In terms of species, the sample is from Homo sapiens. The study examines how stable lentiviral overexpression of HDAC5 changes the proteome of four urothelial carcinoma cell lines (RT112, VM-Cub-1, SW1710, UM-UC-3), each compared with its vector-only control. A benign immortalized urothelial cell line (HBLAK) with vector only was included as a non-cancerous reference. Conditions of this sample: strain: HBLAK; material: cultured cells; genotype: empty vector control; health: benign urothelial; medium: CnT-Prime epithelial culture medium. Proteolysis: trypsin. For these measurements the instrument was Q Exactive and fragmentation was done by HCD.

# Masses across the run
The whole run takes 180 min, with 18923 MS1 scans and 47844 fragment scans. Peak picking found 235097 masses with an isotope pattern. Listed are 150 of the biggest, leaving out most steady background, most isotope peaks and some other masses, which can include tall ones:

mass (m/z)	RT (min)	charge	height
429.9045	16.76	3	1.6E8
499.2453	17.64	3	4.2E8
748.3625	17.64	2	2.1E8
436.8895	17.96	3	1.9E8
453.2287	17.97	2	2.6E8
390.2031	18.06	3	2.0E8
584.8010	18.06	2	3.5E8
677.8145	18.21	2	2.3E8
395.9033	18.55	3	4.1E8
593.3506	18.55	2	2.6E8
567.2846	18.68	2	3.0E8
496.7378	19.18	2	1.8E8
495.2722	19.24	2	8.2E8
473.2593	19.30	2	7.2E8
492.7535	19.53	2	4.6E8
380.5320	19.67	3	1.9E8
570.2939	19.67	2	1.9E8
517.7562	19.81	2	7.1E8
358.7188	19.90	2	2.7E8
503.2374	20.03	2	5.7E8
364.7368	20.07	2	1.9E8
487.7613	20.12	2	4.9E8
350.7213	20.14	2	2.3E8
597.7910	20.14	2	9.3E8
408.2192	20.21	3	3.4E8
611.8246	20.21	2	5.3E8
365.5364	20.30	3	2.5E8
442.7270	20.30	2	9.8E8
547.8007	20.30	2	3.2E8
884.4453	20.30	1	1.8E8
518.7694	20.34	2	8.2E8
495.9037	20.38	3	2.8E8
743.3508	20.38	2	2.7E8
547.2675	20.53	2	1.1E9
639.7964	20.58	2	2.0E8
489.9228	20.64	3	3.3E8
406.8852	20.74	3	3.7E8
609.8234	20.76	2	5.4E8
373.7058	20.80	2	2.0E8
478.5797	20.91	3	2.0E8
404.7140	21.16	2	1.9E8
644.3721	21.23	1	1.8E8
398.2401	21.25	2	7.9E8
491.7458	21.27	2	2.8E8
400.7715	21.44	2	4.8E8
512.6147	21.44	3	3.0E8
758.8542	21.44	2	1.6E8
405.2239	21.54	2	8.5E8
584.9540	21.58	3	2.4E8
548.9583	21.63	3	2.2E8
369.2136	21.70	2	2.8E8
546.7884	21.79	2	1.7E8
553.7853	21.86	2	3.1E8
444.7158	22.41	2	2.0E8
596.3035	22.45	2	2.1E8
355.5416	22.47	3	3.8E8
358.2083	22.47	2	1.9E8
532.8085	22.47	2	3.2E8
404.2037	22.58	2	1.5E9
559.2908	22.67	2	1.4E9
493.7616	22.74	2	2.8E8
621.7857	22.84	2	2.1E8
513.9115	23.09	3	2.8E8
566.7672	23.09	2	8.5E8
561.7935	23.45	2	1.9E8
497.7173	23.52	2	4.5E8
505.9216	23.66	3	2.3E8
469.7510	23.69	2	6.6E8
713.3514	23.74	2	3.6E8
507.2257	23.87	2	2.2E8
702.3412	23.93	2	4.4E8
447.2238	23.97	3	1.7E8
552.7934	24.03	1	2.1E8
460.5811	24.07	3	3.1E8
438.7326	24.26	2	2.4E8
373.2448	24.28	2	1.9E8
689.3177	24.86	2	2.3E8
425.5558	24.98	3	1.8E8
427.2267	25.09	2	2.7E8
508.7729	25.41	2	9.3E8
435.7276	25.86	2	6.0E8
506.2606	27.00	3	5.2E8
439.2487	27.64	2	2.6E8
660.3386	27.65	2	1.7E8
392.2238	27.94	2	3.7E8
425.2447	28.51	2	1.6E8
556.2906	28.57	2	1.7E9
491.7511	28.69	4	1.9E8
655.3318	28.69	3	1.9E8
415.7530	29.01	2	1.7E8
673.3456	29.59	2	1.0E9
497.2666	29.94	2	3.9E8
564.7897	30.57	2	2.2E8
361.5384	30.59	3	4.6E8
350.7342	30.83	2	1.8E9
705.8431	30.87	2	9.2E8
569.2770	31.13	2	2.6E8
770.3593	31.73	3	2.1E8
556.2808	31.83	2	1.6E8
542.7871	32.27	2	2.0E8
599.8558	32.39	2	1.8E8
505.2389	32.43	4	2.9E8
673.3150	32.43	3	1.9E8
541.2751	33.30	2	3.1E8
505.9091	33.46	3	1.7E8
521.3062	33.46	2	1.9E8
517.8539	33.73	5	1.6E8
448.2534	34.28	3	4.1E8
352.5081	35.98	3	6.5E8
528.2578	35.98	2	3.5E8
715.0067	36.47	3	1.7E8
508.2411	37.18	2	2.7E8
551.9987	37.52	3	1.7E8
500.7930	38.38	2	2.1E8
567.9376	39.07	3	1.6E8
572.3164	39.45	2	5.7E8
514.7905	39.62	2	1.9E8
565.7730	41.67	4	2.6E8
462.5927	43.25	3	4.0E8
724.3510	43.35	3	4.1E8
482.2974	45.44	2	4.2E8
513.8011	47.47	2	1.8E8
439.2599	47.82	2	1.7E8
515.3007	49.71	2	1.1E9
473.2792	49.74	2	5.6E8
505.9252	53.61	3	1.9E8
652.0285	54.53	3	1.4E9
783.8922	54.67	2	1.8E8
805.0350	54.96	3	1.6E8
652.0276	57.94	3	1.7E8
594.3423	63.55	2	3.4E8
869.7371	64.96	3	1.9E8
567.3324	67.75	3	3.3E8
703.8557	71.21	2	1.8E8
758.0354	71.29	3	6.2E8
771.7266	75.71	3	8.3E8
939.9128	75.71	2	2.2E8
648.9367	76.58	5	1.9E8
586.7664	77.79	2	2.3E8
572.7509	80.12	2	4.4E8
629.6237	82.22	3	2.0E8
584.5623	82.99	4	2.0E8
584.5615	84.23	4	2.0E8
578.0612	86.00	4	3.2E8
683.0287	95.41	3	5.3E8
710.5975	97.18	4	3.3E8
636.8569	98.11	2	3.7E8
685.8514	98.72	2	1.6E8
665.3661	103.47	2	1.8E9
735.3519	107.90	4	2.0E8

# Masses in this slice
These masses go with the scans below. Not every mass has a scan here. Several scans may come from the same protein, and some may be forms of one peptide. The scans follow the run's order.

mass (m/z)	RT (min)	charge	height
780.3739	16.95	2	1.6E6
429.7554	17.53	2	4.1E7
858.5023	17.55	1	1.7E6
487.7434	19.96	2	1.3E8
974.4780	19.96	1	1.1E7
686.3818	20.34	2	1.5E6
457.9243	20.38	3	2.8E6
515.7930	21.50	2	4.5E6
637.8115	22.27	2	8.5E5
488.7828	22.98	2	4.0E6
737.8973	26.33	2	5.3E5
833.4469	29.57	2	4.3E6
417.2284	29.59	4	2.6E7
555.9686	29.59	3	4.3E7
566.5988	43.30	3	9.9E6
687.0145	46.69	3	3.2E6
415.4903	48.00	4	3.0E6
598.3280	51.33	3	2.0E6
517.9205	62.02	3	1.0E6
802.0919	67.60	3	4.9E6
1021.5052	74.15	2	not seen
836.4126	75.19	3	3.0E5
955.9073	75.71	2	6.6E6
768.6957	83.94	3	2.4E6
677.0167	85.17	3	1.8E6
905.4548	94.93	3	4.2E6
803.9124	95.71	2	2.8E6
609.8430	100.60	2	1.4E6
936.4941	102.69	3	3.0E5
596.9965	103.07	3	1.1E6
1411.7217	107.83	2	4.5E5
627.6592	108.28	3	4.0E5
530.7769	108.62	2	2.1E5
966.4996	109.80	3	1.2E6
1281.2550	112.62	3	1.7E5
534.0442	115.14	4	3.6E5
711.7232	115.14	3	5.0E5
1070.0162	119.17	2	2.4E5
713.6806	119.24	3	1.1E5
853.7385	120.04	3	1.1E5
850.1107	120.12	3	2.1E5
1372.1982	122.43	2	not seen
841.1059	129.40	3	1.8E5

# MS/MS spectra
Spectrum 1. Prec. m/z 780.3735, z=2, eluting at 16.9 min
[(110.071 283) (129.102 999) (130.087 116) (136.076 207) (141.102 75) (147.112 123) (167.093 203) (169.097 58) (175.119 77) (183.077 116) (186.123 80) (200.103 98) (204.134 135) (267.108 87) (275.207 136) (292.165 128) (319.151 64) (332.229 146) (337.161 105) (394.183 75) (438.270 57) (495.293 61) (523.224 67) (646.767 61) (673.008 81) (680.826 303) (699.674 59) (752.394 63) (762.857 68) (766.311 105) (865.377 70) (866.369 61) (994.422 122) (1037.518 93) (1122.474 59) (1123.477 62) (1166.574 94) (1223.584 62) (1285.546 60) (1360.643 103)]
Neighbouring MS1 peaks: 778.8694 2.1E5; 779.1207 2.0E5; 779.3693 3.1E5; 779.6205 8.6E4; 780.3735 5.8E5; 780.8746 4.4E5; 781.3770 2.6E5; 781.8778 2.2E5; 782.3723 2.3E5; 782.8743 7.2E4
Candidate sequences: no confident match

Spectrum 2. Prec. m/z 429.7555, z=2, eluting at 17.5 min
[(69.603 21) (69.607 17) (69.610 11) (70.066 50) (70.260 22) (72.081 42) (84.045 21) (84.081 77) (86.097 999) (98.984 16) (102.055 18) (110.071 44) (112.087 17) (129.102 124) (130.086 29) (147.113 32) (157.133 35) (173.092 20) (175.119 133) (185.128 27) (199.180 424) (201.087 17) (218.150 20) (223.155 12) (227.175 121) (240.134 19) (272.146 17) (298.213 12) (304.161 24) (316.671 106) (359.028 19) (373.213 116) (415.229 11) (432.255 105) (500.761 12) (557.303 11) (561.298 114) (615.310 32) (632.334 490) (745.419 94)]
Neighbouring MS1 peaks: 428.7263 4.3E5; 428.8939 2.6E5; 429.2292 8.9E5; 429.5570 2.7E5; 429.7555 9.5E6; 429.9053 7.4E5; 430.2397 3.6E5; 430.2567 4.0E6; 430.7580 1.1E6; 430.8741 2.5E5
Candidate sequences:
- LLAEKER 0.99
Protein: Prelamin-A/C (LMNA, P02545)
Assigned peaks: y1 175.119; y2 304.161; y3 432.255; y4 561.298; y5 632.334; y5++ 316.671; y6 745.419; y6++ 373.213; b2 227.175; b3 298.213; y3-NH3 415.229; y4-H2O++ 272.146; y5-NH3 615.310; a2 199.180; int(LA-CO) 157.133; int(AE-CO) 173.092; int(LA) 185.128; int(AE) 201.087; Imm-E-H2O 84.045; Imm-K-NH3 84.081; Imm-L/I 86.097; Imm-E 102.055; Imm-R-NH3 112.087

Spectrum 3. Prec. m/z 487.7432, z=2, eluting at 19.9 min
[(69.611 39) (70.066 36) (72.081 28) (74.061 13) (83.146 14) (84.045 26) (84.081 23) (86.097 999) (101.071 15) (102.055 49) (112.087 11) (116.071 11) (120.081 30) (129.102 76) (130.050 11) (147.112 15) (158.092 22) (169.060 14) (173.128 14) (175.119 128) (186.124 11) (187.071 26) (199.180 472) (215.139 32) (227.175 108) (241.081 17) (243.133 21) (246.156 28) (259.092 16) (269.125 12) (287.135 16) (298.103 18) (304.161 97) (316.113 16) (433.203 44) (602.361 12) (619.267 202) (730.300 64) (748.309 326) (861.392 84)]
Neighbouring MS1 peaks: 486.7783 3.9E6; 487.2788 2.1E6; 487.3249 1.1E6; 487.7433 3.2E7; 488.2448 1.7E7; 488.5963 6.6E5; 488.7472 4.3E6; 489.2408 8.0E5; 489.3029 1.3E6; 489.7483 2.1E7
Candidate sequences:
- LLEGEEER 0.99
Protein: Prelamin-A/C (LMNA, P02545) (or a close relative)
Assigned peaks: y1 175.119; y2 304.161; y3 433.203; y5 619.267; y6 748.309; y7 861.392; b2 227.175; y1-NH3 158.092; y2-NH3 287.135; y6-H2O 730.300; a2 199.180; int(EG-H2O) 169.060; int(EG) 187.071; int(LE-CO) 215.139; int(EE-H2O) 241.081; int(LE) 243.133; int(EE) 259.092; int(EGE-H2O) 298.103; int(EGE) 316.113; Imm-E-H2O 84.045; Imm-L/I 86.097; Imm-E 102.055; Imm-R-NH3 112.087

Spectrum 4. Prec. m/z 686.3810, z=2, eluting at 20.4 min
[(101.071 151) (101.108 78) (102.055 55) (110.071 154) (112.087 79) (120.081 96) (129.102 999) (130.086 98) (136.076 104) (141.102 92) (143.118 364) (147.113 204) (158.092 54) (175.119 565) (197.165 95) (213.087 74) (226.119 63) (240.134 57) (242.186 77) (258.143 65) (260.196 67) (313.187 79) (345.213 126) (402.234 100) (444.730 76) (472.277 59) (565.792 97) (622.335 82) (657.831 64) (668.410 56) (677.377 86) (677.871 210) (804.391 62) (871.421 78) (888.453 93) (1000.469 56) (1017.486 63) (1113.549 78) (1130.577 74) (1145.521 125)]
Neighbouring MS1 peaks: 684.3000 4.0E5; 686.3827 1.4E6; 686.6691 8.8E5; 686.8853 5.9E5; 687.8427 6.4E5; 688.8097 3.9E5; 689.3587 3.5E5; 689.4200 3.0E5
Candidate sequences:
- KLLEGEEERLR 0.99
Protein: Prelamin-A/C (LMNA, P02545)
Assigned peaks: y1 175.119; y7 888.453; y7++ 444.730; y8 1017.486; y9 1130.577; y9++ 565.792; y10++ 622.335; b2 242.186; y1-NH3 158.092; y7-NH3 871.421; y8-NH3 1000.469; y9-NH3 1113.549; a1 101.108; parent-H2O++ 677.377; parent-NH3++ 677.871; Imm-E 102.055; Imm-R-NH3 112.087

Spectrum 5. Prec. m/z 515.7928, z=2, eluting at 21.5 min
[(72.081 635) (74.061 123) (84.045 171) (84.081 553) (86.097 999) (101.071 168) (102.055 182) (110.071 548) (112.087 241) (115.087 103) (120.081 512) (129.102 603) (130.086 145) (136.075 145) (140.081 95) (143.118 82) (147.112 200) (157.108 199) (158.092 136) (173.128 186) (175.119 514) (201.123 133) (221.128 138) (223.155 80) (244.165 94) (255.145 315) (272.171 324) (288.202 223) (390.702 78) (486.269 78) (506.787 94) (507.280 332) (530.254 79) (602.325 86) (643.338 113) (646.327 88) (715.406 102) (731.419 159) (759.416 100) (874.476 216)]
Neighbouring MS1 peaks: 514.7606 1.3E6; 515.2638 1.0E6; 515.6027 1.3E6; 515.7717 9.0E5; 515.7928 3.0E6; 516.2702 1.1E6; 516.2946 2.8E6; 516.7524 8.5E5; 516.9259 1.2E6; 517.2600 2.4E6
Candidate sequences:
- RPSTFGIPR 0.99
Protein: General transcription factor II-I (GTF2I, P78347)
Assigned peaks: y1 175.119; y2 272.171; y8 874.476; b6 646.327; b7 759.416; y1-H2O 157.108; y1-NH3 158.092; y2-NH3 255.145; a7 731.419; parent-H2O++ 506.787; parent-NH3++ 507.280; Imm-T 74.061; Imm-L/I 86.097; Imm-R-NH3 112.087; Imm-F 120.081

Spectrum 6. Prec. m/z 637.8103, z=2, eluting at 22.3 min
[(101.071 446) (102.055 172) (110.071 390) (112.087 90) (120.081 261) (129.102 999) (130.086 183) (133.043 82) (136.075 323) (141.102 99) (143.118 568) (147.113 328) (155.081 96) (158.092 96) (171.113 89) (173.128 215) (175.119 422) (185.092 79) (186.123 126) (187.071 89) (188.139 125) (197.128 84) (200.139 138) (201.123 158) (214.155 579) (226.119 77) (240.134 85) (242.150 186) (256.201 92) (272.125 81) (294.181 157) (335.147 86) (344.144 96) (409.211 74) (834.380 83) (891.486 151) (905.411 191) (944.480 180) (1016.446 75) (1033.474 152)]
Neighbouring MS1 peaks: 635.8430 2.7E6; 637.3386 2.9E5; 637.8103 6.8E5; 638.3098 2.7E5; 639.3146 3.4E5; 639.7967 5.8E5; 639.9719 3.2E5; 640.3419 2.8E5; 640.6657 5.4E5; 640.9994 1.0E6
Candidate sequences:
- [Carbamidomethyl]-ALQAQEIEC[Carbamidomethyl]R 0.60
Protein: Procollagen galactosyltransferase 1 (COLGALT1, Q8NBJ5), if the peptide is right
Assigned peaks: y1 175.119; y2 335.147; y6 834.380; y7 905.411; y8 1033.474; b2 242.150; y1-NH3 158.092; y8-NH3 1016.446; a1 101.071; a2 214.155; Imm-E 102.055; Imm-R-NH3 112.087; Imm-C(cam) 133.043

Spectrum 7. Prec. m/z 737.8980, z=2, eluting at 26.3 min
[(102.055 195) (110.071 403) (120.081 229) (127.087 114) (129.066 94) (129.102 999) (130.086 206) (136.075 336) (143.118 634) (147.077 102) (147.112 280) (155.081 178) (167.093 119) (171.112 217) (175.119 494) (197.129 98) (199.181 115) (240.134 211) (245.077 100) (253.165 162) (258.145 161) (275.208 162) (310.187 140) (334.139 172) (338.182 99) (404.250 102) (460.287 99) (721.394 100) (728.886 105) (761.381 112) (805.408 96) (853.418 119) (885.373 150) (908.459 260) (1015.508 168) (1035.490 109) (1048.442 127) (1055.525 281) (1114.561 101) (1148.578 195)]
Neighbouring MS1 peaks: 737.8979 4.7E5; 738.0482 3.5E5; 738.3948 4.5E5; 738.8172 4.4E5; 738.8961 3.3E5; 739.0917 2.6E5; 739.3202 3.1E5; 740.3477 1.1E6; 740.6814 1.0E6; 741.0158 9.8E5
Candidate sequences:
- [Carbamidomethyl]-LRITESEEVVSR 0.85
Protein: Prelamin-A/C (LMNA, P02545)
Assigned peaks: y1 175.119; y4 460.287; y7 805.408; y9 1035.490; y10 1148.578; b1 171.112; b8 1015.508; b9 1114.561; b2-NH3 310.187; a1 143.118; parent-H2O++ 728.886; Imm-E 102.055

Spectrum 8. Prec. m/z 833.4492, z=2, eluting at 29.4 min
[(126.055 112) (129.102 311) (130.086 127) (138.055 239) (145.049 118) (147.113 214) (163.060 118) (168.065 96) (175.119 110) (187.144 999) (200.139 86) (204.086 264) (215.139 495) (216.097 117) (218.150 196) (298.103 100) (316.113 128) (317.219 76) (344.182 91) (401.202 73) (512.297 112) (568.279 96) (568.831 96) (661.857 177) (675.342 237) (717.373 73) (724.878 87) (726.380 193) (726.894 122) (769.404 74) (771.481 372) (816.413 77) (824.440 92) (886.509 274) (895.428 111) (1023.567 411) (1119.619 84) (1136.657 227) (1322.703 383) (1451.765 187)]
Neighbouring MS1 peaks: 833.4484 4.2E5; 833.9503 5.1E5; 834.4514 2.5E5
Candidate sequences:
- TLEGELHDLRGQVAK 0.99
Protein: Prelamin-A/C (LMNA, P02545)
Assigned peaks: y1 147.113; y2 218.150; y3 317.219; y7 771.481; y8 886.509; y9 1023.567; y10 1136.657; y10++ 568.831; y12 1322.703; y12++ 661.857; y13 1451.765; y13++ 726.380; b2 215.139; b3 344.182; b4 401.202; b12++ 675.342; b13++ 724.878; y1-H2O 129.102; y1-NH3 130.086; y2-H2O 200.139; y10-NH3 1119.619; y13-H2O++ 717.373; a2 187.144; parent-H2O++ 824.440; int(EGE-H2O) 298.103; int(EGE) 316.113

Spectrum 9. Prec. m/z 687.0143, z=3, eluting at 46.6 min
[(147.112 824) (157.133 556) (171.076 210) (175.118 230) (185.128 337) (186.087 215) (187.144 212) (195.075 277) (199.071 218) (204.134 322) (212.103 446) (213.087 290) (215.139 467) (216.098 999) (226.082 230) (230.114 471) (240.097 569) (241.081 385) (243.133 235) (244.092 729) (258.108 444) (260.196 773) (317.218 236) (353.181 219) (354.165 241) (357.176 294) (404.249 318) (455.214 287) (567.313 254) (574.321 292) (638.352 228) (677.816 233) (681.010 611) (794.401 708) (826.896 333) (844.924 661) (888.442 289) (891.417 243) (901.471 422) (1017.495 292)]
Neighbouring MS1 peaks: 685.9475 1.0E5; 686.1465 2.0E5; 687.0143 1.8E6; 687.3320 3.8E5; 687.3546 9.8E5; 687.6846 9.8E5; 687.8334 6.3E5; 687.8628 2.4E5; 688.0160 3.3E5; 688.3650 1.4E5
Candidate sequences:
- QELTSQAERAEELGQELK 0.90
Protein: Nuclear mitotic apparatus protein 1 (NUMA1, Q14980)
Assigned peaks: y1 147.112; y2 260.196; y5 574.321; y14++ 794.401; y15++ 844.924; y16++ 901.471; b2 258.108; b2-H2O 240.097; b2-NH3 241.081; b3-H2O 353.181; b3-NH3 354.165; b4-NH3 455.214; b12-H2O++ 677.816; b15-H2O++ 826.896; b16-H2O++ 891.417; a2 230.114; parent-H2O+++ 681.010; int(GQ) 186.087; int(LT-CO) 187.144; int(LT) 215.139; int(SQ) 216.098; int(EL) 243.133

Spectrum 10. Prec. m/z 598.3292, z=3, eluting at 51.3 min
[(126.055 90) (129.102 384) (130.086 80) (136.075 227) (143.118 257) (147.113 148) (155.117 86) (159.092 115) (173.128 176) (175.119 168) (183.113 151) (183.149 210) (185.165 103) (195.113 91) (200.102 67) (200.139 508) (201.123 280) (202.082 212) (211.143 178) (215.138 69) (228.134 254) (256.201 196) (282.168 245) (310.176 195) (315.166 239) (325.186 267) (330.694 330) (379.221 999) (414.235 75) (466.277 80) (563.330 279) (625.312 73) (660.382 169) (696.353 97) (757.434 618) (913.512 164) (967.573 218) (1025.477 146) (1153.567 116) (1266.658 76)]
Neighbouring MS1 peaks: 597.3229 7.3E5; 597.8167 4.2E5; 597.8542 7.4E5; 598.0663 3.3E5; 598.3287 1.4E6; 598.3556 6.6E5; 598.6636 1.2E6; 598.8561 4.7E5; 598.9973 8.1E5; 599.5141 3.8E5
Candidate sequences:
- ISNIVIKDDVASEVYK 0.99
Protein: GPI-anchor transamidase component PIGS (PIGS, Q96S52)
Assigned peaks: y1 147.113; y2 310.176; y5 625.312; y6 696.353; y9 1025.477; y10 1153.567; y11 1266.658; b2 201.123; b3 315.166; y1-H2O 129.102; y1-NH3 130.086; b2-H2O 183.113; a2 173.128; int(SNIV) 414.235; Imm-Y 136.075

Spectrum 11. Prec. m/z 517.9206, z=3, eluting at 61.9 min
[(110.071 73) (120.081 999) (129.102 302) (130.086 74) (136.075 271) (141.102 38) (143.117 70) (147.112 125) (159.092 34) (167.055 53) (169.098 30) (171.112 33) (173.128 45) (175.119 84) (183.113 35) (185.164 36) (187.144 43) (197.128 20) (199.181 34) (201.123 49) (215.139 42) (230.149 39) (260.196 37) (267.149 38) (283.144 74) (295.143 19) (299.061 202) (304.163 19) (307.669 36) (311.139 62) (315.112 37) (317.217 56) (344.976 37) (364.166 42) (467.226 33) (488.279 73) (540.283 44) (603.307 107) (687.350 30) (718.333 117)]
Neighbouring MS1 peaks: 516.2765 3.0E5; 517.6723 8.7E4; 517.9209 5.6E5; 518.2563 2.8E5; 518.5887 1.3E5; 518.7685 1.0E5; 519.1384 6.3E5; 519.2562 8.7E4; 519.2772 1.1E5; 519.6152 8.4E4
Candidate sequences:
- TKYFFFDDGNGLK 0.99
Protein: Signal peptidase complex subunit 3 (SPCS3, P61009)
Assigned peaks: y1 147.112; y2 260.196; y3 317.217; y5 488.279; y6 603.307; y7 718.333; b2 230.149; b4 540.283; b5 687.350; y1-H2O 129.102; y1-NH3 130.086; int(GL-CO) 143.117; int(GL) 171.112; int(FF-CO) 267.149; int(YF-CO) 283.144; int(FF) 295.143; int(YF) 311.139; Imm-F 120.081; Imm-Y 136.075

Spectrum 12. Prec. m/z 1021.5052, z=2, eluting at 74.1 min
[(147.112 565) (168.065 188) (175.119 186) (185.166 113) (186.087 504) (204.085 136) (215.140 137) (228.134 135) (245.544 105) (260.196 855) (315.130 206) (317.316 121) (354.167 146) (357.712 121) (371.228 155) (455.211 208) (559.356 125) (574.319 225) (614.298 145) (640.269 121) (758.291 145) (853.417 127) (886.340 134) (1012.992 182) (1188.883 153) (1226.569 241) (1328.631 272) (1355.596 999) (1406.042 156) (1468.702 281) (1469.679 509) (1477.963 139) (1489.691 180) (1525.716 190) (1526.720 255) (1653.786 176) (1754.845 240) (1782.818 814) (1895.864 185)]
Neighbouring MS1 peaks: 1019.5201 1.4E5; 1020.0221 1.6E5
Against scan 9, this peptide measures about 17.03 Da lighter. Recurring here: that scan's y1, y2 and y5.
Candidate sequences:
- [Gln->pyro-Glu]-QELTSQAERAEELGQELK 0.99
Protein: Nuclear mitotic apparatus protein 1 (NUMA1, Q14980)
Assigned peaks: y1 147.112; y2 260.196; y5 574.319; b3 354.167; b4 455.211; b11 1226.569; b12 1355.596; b13 1468.702; b14 1525.716; b15 1653.786; b16 1782.818; b17 1895.864; y3-H2O 371.228; parent-NH3++ 1012.992; int(GQ) 186.087; int(LT) 215.140; int(GQE) 315.130; b14 M+1 1526.720

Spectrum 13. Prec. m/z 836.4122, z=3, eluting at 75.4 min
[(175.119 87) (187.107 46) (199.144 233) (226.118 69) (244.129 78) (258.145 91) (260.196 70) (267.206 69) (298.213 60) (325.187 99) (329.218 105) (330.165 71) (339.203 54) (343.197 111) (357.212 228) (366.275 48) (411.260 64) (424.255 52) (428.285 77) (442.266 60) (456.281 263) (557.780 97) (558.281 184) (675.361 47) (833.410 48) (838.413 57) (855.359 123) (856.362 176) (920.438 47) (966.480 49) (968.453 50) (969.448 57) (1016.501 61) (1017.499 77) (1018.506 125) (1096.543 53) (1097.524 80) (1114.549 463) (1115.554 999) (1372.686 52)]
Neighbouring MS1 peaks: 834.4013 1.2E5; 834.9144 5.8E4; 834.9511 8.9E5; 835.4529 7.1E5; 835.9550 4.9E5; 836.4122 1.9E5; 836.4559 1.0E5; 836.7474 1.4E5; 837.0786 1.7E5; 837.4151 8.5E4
Candidate sequences:
- LTDFPPIKDQADEAQYC[Carbamidomethyl]QLVR 0.90
Protein: Branched-chain alpha-ketoacid dehydrogenase kinase (BCKDK, O14874)
Assigned peaks: y1 175.119; y5 675.361; y6 838.413; y7 966.480; b3 330.165
Likely interfering peptide: VVVSGLPPSGSWQDLK, 2+, precursor 834.95. Ions: b2 199.144; y2 260.196; b3 298.213; b5 442.266; y7 833.410; y9 1017.499; y10 1114.549

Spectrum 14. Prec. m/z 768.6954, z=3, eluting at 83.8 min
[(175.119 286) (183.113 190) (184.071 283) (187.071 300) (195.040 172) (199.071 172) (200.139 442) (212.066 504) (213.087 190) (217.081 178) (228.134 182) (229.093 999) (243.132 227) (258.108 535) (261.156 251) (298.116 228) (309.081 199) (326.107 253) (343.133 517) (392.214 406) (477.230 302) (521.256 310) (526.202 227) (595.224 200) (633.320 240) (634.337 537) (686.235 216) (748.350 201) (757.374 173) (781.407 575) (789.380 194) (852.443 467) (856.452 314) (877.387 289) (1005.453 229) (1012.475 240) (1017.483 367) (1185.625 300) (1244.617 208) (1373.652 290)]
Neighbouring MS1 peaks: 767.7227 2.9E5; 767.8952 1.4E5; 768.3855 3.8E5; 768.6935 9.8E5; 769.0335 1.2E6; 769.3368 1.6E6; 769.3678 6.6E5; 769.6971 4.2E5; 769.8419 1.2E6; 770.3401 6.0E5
Candidate sequences:
- NNNIDAAIENIENM[Carbamidomethyl]LTSENK 0.30
- NNNIDAAIE[Carbamidomethyl]NIENMLTSENK 0.05
The doubt is over which residue is modified.
Protein: Leucine-rich PPR motif-containing protein, mitochondrial (LRPPRC, P42704), if the peptide is right
Assigned peaks under the best match: y2 261.156; y4 477.230; b2 229.093; b3 343.133; b2-NH3 212.066; b3-NH3 326.107; int(DAA) 258.108

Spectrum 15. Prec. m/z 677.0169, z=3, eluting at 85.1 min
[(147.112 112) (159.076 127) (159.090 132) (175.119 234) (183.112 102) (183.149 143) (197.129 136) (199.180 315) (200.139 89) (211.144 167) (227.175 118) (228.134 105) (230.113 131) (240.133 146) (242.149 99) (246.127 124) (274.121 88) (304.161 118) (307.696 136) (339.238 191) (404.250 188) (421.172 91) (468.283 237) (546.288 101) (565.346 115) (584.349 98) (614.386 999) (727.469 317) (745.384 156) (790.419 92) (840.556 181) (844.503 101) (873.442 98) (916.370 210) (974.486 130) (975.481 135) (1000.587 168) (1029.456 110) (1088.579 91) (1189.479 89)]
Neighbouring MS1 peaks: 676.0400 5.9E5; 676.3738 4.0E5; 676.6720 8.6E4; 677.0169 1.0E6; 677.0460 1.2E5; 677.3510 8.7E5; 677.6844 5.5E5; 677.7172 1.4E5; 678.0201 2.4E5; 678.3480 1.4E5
Candidate sequences:
- AVGINKNDYLQYLDM[Oxidation]KK 0.90
Protein: Little elongation complex subunit 2 (ICE2, Q659A1)
Assigned peaks: y1 147.112; b3 228.134; b9 975.481; b10 1088.579; b6-H2O 565.346; a3 200.139

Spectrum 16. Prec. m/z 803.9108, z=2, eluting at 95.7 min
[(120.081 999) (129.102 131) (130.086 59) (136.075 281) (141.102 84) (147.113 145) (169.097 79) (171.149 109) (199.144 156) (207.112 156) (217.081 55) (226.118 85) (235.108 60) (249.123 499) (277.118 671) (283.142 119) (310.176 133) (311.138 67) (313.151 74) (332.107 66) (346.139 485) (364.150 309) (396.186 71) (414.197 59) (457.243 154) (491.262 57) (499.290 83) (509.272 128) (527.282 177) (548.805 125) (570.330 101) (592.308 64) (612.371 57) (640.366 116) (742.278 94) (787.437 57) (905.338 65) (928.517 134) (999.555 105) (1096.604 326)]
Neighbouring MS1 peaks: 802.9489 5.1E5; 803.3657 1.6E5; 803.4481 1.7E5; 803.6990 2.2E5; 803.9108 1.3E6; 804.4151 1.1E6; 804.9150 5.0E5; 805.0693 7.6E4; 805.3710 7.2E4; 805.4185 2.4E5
Candidate sequences:
- FESFPAGSTLIFYK 0.99
Protein: Torsin-1A-interacting protein 1 (TOR1AIP1, Q5JTV8) (or a close relative)
Assigned peaks: y1 147.113; y2 310.176; y3 457.243; y4 570.330; y8 928.517; y9 999.555; y10 1096.604; y10++ 548.805; b2 277.118; b3 364.150; y1-H2O 129.102; y1-NH3 130.086; b3-H2O 346.139; a2 249.123; int(PA-CO) 141.102; int(PA) 169.097; int(SF-CO) 207.112; int(ES) 217.081; int(PAG) 226.118; int(SF) 235.108; int(FY-CO) 283.142; int(FY) 311.138; int(PAGS) 313.151; int(PAGST) 414.197; int(PAGSTL) 527.282; Imm-F 120.081; Imm-Y 136.075

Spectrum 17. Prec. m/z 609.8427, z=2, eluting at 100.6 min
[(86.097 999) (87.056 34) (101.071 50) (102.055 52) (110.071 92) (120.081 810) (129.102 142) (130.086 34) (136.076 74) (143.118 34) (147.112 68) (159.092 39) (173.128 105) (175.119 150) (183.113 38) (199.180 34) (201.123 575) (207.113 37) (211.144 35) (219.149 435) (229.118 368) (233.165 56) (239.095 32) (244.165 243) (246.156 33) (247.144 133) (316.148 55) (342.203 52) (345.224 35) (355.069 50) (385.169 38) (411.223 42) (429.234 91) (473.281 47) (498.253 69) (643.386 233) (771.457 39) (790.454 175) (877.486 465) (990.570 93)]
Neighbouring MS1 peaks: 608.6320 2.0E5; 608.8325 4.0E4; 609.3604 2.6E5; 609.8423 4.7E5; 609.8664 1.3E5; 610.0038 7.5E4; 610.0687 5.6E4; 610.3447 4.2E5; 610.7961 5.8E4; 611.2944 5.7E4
Candidate sequences:
- DLISFGLQVAR 0.99
Protein: Macrophage-stimulating protein receptor (MST1R, Q04912)
Assigned peaks: y1 175.119; y2 246.156; y3 345.224; y4 473.281; y6 643.386; y7 790.454; y8 877.486; y9 990.570; b2 229.118; b3 342.203; b4 429.234; b4-H2O 411.223; a2 201.123; Imm-L/I 86.097; Imm-Q 101.071; Imm-F 120.081

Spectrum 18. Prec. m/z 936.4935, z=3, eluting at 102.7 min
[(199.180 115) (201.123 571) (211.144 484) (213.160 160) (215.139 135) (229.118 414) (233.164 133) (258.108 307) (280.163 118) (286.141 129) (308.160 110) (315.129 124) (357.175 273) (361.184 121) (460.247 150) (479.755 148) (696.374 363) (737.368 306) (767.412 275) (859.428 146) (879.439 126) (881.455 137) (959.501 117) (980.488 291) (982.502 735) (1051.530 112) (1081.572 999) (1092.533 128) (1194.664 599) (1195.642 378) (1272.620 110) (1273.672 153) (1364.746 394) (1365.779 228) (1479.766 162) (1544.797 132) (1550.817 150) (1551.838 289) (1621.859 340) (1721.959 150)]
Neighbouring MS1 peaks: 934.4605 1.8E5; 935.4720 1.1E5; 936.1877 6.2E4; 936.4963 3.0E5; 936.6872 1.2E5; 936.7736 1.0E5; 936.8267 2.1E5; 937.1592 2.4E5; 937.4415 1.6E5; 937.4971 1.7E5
Candidate sequences:
- EVPISNGSGFVVAADGLIVTNAHVVADR 0.99
Protein: Serine protease HTRA2, mitochondrial (HTRA2, O43464)
Assigned peaks: y3 361.184; y4 460.247; y5++ 280.163; y6 696.374; y7 767.412; y8 881.455; y9 982.502; y10 1081.572; y11 1194.664; y13 1364.746; y14 1479.766; y15 1550.817; y16 1621.859; b2 229.118; b3-H2O 308.160; a2 201.123; int(PI) 211.144; int(IV) 213.160; int(AAD) 258.108; int(DGL) 286.141; int(AADG) 315.129; int(VAAD) 357.175

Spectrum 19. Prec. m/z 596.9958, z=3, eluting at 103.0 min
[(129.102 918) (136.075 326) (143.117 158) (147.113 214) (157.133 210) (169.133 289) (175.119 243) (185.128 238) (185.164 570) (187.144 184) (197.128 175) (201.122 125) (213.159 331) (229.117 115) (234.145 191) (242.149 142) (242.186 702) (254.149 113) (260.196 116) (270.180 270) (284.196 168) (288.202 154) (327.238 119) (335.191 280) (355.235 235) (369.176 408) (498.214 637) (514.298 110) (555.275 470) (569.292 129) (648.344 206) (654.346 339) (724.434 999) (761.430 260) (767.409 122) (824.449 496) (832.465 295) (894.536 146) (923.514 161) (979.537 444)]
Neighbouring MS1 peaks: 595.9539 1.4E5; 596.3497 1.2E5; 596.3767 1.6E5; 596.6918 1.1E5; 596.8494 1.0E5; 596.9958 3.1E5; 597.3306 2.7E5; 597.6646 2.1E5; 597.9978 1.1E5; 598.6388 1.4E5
Candidate sequences:
- [Carbamidomethyl]-VLPVGDEVVGIVGYTSK 0.60
Protein: 5'-nucleotidase (NT5E, P21589), if the peptide is right
Assigned peaks: y1 147.113; y2 234.145; y3 335.191; y5 555.275; y6 654.346; y8 824.449; y9 923.514; b2 270.180; a1 129.102; a2 242.186; int(PVG) 254.149; int(PVGD) 369.176; int(PVGDE) 498.214; Imm-Y 136.075

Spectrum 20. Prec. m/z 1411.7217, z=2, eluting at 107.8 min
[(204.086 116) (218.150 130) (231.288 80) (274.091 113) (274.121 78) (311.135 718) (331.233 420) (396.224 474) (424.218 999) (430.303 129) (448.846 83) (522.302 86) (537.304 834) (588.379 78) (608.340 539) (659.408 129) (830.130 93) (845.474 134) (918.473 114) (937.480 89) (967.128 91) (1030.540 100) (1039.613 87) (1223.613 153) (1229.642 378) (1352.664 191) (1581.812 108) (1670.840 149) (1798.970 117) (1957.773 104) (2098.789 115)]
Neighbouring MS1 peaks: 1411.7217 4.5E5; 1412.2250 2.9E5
Candidate sequences:
- [Gln->pyro-Glu]-QAQILASEAEKAEQINQAAGEASAVLAK 0.90
Protein: Stomatin-like protein 2, mitochondrial (STOML2, Q9UJZ1)
Assigned peaks: y2 218.150; y3 331.233; y4 430.303; y6 588.379; y7 659.408; y9 845.474; y13 1229.642; y18 1798.970; b3 311.135; b4 424.218; b5 537.304; b6 608.340; b12 1223.613; b13 1352.664; b17++ 918.473; y16-H2O 1581.812; a4 396.224

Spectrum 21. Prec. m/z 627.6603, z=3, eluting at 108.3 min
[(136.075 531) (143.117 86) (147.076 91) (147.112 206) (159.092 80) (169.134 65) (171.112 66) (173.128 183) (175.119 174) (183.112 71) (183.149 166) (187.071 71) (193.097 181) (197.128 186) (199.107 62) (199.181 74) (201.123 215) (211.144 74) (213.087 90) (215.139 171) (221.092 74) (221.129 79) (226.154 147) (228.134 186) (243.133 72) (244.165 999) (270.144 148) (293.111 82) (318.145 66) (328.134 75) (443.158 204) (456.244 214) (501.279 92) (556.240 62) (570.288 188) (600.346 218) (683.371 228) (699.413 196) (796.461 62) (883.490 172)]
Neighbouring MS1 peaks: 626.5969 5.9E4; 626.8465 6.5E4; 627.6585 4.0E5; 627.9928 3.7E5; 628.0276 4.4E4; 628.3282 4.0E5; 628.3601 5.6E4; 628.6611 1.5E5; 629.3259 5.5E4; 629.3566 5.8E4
Candidate sequences:
- SSLGYEITFSLLNPDPK 0.90
Protein: GPI-anchor transamidase component PIGS (PIGS, Q96S52)
Assigned peaks: y1 147.112; y2 244.165; y4 456.244; y5 570.288; y6 683.371; y7 796.461; y8 883.490; y2-H2O 226.154; b3-H2O 270.144; a2 147.076; int(LG-CO) 143.117; int(LG) 171.112; int(SL-CO) 173.128; int(SL-H2O) 183.112; int(GY-CO) 193.097; int(IT-H2O) 197.128; int(SL) 201.123; int(PD) 213.087; int(IT) 215.139; int(GY) 221.092; int(LN) 228.134; int(EI) 243.133; int(YE) 293.111; Imm-Y 136.075

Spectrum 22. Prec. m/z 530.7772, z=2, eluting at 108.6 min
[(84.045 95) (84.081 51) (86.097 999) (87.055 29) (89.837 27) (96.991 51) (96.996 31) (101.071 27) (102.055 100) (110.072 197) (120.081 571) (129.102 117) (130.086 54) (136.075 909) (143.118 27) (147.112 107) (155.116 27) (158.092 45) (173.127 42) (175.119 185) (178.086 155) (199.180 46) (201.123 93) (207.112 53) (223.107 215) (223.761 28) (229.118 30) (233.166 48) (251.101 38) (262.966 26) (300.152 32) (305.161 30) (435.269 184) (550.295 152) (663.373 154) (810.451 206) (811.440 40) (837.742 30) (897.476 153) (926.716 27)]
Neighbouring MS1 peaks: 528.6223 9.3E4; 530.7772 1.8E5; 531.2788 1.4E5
Candidate sequences:
- YSFLDLFR 0.99
Protein: Solute carrier family 2, facilitated glucose transporter member 10 (SLC2A10, O95528)
Assigned peaks: y1 175.119; y3 435.269; y4 550.295; y5 663.373; y6 810.451; y7 897.476; b2 251.101; y1-NH3 158.092; y2-NH3 305.161; a2 223.107; int(LD-CO) 201.123; int(LD) 229.118; Imm-L/I 86.097; Imm-F 120.081; Imm-Y 136.075

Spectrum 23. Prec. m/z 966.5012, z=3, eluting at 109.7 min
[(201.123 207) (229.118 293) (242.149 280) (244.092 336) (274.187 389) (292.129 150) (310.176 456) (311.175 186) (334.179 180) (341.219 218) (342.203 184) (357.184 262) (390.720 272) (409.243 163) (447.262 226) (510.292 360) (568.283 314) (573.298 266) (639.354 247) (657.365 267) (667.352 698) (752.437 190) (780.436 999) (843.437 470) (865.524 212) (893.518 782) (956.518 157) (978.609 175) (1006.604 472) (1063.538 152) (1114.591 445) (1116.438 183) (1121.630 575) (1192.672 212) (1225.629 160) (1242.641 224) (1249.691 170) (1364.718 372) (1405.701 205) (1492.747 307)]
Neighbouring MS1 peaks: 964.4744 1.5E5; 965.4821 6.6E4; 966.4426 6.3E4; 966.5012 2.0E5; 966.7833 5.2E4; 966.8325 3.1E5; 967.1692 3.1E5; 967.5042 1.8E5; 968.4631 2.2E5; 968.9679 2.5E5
Candidate sequences:
- RAEPNVLLLDAGDQYQGTIWFTVYK 0.99
Protein: 5'-nucleotidase (NT5E, P21589)
Assigned peaks: y2 310.176; y3 409.243; y4 510.292; y5 657.365; y6 843.437; y7 956.518; y9 1114.591; y10 1242.641; y11 1405.701; b3 357.184; b5 568.283; b6 667.352; b6++ 334.179; b7 780.436; b7++ 390.720; b8 893.518; b8++ 447.262; b9 1006.604; b10 1121.630; b11 1192.672; b12 1249.691; b13 1364.718; y5-H2O 639.354; y10-NH3 1225.629; a7 752.437; a8 865.524; a9 978.609; int(TV) 201.123; int(LD) 229.118; int(DQ) 244.092; int(QY) 292.129; int(LLD) 342.203

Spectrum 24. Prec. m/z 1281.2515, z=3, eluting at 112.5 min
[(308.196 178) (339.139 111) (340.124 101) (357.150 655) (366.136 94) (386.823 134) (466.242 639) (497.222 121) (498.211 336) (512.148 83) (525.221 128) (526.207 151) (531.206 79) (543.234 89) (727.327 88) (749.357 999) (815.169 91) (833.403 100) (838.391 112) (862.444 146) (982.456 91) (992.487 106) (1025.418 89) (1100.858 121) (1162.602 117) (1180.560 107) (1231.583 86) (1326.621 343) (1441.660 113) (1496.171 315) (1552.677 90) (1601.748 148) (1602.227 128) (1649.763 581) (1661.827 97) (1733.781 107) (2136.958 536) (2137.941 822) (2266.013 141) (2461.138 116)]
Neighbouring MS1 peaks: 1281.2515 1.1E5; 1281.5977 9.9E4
Candidate sequences:
- QNNWPPLPSWC[Carbamidomethyl]PVKPC[Carbamidomethyl]FYQDFSTEIPADYQR isolated at M+1 0.45
- QNNWPPLPSWC[Carbamidomethyl]PVKPC[Carbamidomethyl]FYQ[Deamidated]DFSTEIPADYQR 0.40
Either deamidation, or the instrument picked a heavier isotope.
Protein: Secretory carrier-associated membrane protein 2 (SCAMP2, O15127)
Assigned peaks under the best match: y3 466.242; y6 749.357; y7 862.444; y11 1326.621; y12 1441.660; y17 2136.958; y20 2461.138; y24++ 1496.171; y27++ 1649.763; b3 357.150; b4 543.234; y13-NH3 1552.677; y28-H2O++ 1733.781; b3-H2O 339.139; b3-NH3 340.124; b4-H2O 525.221; b4-NH3 526.207; b7-NH3 833.403; int(PPL) 308.196; int(PSWC[Carbamidomethyl]) 531.206; int(PSWC[Carbamidomethyl]PV) 727.327

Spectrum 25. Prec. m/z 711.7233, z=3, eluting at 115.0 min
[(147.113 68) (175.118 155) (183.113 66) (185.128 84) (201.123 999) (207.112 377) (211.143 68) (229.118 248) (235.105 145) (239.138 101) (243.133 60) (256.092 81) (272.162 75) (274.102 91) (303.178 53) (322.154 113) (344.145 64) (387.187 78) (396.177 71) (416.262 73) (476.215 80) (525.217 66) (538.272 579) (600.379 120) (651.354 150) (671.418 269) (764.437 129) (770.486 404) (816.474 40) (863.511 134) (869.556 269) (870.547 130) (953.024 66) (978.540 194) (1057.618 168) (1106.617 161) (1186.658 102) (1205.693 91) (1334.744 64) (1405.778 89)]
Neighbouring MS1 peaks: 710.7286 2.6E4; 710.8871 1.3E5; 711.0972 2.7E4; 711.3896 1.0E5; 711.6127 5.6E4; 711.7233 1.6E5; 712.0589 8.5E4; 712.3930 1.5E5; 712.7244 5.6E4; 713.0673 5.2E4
Candidate sequences:
- DLDSALLAEVKDVLIPHER 0.99
Protein: Macrophage-stimulating protein receptor (MST1R, Q04912)
Assigned peaks: y1 175.118; y4 538.272; y5 651.354; y6 764.437; y7 863.511; y8 978.540; y9 1106.617; y10 1205.693; y11 1334.744; y12 1405.778; y14++ 816.474; y17++ 953.024; b2 229.118; b3 344.145; a2 201.123; int(AL) 185.128; int(IP) 211.143; int(DSA-H2O) 256.092; int(SAL) 272.162; int(DSA) 274.102; int(LDSA) 387.187

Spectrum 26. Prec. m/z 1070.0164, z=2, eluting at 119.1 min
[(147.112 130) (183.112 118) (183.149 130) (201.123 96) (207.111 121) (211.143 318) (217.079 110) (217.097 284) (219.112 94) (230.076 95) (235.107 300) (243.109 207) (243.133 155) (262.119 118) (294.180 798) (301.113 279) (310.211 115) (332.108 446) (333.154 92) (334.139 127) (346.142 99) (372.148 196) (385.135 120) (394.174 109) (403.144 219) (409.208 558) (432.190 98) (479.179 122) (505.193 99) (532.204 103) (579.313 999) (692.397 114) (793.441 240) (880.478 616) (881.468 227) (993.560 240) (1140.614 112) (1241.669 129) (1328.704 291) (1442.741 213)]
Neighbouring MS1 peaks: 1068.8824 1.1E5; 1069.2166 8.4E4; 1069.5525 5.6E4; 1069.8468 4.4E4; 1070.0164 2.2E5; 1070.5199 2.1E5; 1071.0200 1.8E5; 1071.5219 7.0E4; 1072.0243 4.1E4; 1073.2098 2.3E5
Candidate sequences:
- FSEDAFNSTFISTIGIDFK 0.99
Protein: Ras-related protein Rab-8A (RAB8A, P61006)
Assigned peaks: y1 147.112; y2 294.180; y3 409.208; y5 579.313; y6 692.397; y7 793.441; y8 880.478; y9 993.560; y10 1140.614; y11 1241.669; y12 1328.704; y13 1442.741; b2 235.107; b4 479.179; b2-H2O 217.097; b3-H2O 346.142; b5-H2O 532.204; a2 207.111; int(IS-H2O) 183.112; int(IS) 201.123; int(SE) 217.079; int(AF) 219.112; int(FN) 262.119; int(SED) 332.108; int(AFN) 333.154; int(DAF) 334.139; int(SEDA) 403.144

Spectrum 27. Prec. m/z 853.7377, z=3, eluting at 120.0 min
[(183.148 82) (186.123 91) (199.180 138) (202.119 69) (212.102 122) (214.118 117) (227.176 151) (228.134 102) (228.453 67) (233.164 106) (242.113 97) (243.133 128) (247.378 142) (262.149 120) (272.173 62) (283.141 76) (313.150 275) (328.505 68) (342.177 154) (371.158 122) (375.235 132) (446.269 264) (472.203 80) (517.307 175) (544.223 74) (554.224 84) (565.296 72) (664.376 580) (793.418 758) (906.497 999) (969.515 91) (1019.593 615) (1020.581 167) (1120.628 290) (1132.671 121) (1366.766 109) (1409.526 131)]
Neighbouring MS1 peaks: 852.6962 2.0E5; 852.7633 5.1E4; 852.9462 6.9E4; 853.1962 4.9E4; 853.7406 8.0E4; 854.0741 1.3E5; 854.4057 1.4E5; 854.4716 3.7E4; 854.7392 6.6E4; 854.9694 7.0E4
Candidate sequences:
- TGTETDTC[Carbamidomethyl]TAC[Carbamidomethyl]AGTLILEFAALSR 0.90
Protein: ER degradation-enhancing alpha-mannosidase-like protein 3 (EDEM3, Q9BZQ6)
Assigned peaks: y2 262.149; y3 375.235; y4 446.269; y5 517.307; y6 664.376; y7 793.418; y8 906.497; y9 1019.593; y10 1132.671; b3-H2O 242.113; b4-H2O 371.158; b5-H2O 472.203; b14-H2O 1409.526; int(LI-CO) 199.180; int(LI) 227.176; int(LE) 243.133

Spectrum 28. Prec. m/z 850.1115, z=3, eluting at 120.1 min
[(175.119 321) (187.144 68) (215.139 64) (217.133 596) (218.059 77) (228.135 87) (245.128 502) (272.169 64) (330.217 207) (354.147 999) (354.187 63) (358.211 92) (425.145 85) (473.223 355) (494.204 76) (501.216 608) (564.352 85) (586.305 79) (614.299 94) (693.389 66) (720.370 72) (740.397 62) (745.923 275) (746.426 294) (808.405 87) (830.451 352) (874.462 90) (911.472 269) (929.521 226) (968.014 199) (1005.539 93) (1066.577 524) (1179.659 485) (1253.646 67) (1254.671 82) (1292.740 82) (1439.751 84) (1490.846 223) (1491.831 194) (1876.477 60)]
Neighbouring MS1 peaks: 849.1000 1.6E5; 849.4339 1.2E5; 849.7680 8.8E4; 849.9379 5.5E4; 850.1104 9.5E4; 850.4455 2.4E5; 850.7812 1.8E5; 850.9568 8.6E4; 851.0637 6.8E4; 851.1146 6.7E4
Candidate sequences:
- C[Pyro-carbamidomethyl]LPFIIGC[Carbamidomethyl]NPTILHVHELYIR 0.70
Protein: Branched-chain alpha-ketoacid dehydrogenase kinase (BCKDK, O14874), if the peptide is right
Assigned peaks: y1 175.119; y4 564.352; y5 693.389; y6 830.451; y7 929.521; y8 1066.577; y9 1179.659; y10 1292.740; y12 1490.846; y12++ 745.923; y15++ 911.472; y16++ 968.014; b3 354.147; b4 501.216; b5 614.299; a4 473.223; a5 586.305; int(TI-CO) 187.144; int(TI) 215.139; int(PF-CO) 217.133; int(GC[Carbamidomethyl]) 218.059; int(PF) 245.128; int(LPF) 358.211; y12++ M+1 746.426

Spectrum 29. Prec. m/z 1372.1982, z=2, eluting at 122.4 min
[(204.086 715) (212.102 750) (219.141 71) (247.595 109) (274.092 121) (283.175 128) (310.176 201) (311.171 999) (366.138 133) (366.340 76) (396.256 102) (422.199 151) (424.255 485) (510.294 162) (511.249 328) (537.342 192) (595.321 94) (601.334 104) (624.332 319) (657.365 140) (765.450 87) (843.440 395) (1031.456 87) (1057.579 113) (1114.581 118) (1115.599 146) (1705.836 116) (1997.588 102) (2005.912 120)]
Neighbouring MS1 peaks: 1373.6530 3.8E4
Candidate sequences:
- AEPNVLLLDAGDQYQGTIWFTVYK isolated at M+2 0.90
Protein: 5'-nucleotidase (NT5E, P21589)
Assigned peaks: y2 310.176; y4 510.294; y5 657.365; y6 843.440; y8 1057.579; y9 1114.581; y14 1705.836; b5 511.249; b6 624.332; int(PNV) 311.171; int(PNVL) 424.255; int(PNVLL) 537.342

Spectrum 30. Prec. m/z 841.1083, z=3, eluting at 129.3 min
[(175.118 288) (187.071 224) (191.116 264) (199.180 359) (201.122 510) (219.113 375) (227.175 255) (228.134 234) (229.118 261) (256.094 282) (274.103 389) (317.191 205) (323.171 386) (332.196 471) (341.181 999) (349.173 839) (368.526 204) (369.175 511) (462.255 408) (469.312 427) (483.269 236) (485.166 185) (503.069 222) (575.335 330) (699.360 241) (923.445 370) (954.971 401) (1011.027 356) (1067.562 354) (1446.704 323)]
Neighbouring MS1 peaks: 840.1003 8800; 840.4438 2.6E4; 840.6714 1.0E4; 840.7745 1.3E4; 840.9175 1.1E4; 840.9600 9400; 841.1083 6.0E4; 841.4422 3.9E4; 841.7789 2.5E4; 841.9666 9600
Candidate sequences:
- EGSIILDAIREYEEVEVLLSDK isolated at M+1 0.90
Protein: ER degradation-enhancing alpha-mannosidase-like protein 3 (EDEM3, Q9BZQ6)
Assigned peaks: y3 349.173; y4 462.255; y5 575.335; y17++ 1011.027; y18++ 1067.562; b2 187.071; b3 274.103; b3-H2O 256.094; b4-H2O 369.175

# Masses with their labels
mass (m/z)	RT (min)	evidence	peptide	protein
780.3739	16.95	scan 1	unknown	-
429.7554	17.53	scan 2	LLAEKER	LMNA
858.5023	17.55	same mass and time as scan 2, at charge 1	LLAEKER	LMNA
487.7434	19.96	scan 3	LLEGEEER	LMNA (or a close relative)
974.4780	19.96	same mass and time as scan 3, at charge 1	LLEGEEER	LMNA (or a close relative)
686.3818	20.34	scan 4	KLLEGEEERLR	LMNA
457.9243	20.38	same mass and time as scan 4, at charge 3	KLLEGEEERLR	LMNA
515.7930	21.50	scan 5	RPSTFGIPR	GTF2I
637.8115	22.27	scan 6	[Carbamidomethyl]-ALQAQEIEC[Carbamidomethyl]R (uncertain)	COLGALT1, if the peptide is right
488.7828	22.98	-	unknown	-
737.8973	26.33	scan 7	[Carbamidomethyl]-LRITESEEVVSR	LMNA
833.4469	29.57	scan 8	TLEGELHDLRGQVAK	LMNA
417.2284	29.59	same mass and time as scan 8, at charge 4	TLEGELHDLRGQVAK	LMNA
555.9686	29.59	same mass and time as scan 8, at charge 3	TLEGELHDLRGQVAK	LMNA
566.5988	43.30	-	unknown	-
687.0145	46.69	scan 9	QELTSQAERAEELGQELK	NUMA1
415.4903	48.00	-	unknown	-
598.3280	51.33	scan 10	ISNIVIKDDVASEVYK	PIGS
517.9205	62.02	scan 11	TKYFFFDDGNGLK	SPCS3
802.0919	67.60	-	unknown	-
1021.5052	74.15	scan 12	[Gln->pyro-Glu]-QELTSQAERAEELGQELK	NUMA1
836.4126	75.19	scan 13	LTDFPPIKDQADEAQYC[Carbamidomethyl]QLVR	BCKDK
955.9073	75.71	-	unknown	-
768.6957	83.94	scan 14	NNNIDAAIENIENM[Carbamidomethyl]LTSENK (only a guess)	LRPPRC, if the peptide is right
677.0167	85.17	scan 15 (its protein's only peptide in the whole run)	AVGINKNDYLQYLDM[Oxidation]KK	ICE2 (rests on one peptide)
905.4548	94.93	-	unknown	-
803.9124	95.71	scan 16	FESFPAGSTLIFYK	TOR1AIP1 (or a close relative)
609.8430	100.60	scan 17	DLISFGLQVAR	MST1R
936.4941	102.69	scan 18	EVPISNGSGFVVAADGLIVTNAHVVADR	HTRA2
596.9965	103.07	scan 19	[Carbamidomethyl]-VLPVGDEVVGIVGYTSK (uncertain)	NT5E, if the peptide is right
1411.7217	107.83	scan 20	[Gln->pyro-Glu]-QAQILASEAEKAEQINQAAGEASAVLAK	STOML2
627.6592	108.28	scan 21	SSLGYEITFSLLNPDPK	PIGS
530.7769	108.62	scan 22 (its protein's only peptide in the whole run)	YSFLDLFR	SLC2A10 (rests on one peptide)
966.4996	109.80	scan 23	RAEPNVLLLDAGDQYQGTIWFTVYK	NT5E
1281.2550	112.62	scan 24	QNNWPPLPSWC[Carbamidomethyl]PVKPC[Carbamidomethyl]FYQDFSTEIPADYQR isolated at M+1 (uncertain)	SCAMP2
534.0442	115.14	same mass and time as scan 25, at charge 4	DLDSALLAEVKDVLIPHER	MST1R
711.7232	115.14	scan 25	DLDSALLAEVKDVLIPHER	MST1R
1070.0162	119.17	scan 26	FSEDAFNSTFISTIGIDFK	RAB8A
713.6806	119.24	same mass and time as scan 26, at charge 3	FSEDAFNSTFISTIGIDFK	RAB8A
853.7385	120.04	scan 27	TGTETDTC[Carbamidomethyl]TAC[Carbamidomethyl]AGTLILEFAALSR	EDEM3
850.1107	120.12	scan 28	C[Pyro-carbamidomethyl]LPFIIGC[Carbamidomethyl]NPTILHVHELYIR (uncertain)	BCKDK, if the peptide is right
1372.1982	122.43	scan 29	AEPNVLLLDAGDQYQGTIWFTVYK isolated at M+2	NT5E
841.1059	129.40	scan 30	EGSIILDAIREYEEVEVLLSDK isolated at M+1	EDEM3

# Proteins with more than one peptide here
- Scans 2, 3, 4, 7 and 8: 5 peptides of Prelamin-A/C (LMNA, P02545). These scans cover residues 61-72, 157-171, 337-343 and 378-388 of its 664 residues. 1 of the peptides could also come from a close relative.
- Scans 10 and 21: 2 peptides of GPI-anchor transamidase component PIGS (PIGS, Q96S52). These scans cover residues 223-239 and 452-467 of its 555 residues.
- Scans 17 and 25: 2 peptides of Macrophage-stimulating protein receptor (MST1R, Q04912). These scans cover residues 1061-1079 and 1184-1194 of its 1400 residues.
- Scans 23 and 29: 2 peptides of 5'-nucleotidase (NT5E, P21589). These scans cover residues 73-97 of its 574 residues. Scan 19 may belong here too.
- Scans 27 and 30: 2 peptides of ER degradation-enhancing alpha-mannosidase-like protein 3 (EDEM3, Q9BZQ6). These scans cover residues 218-241 and 771-792 of its 932 residues.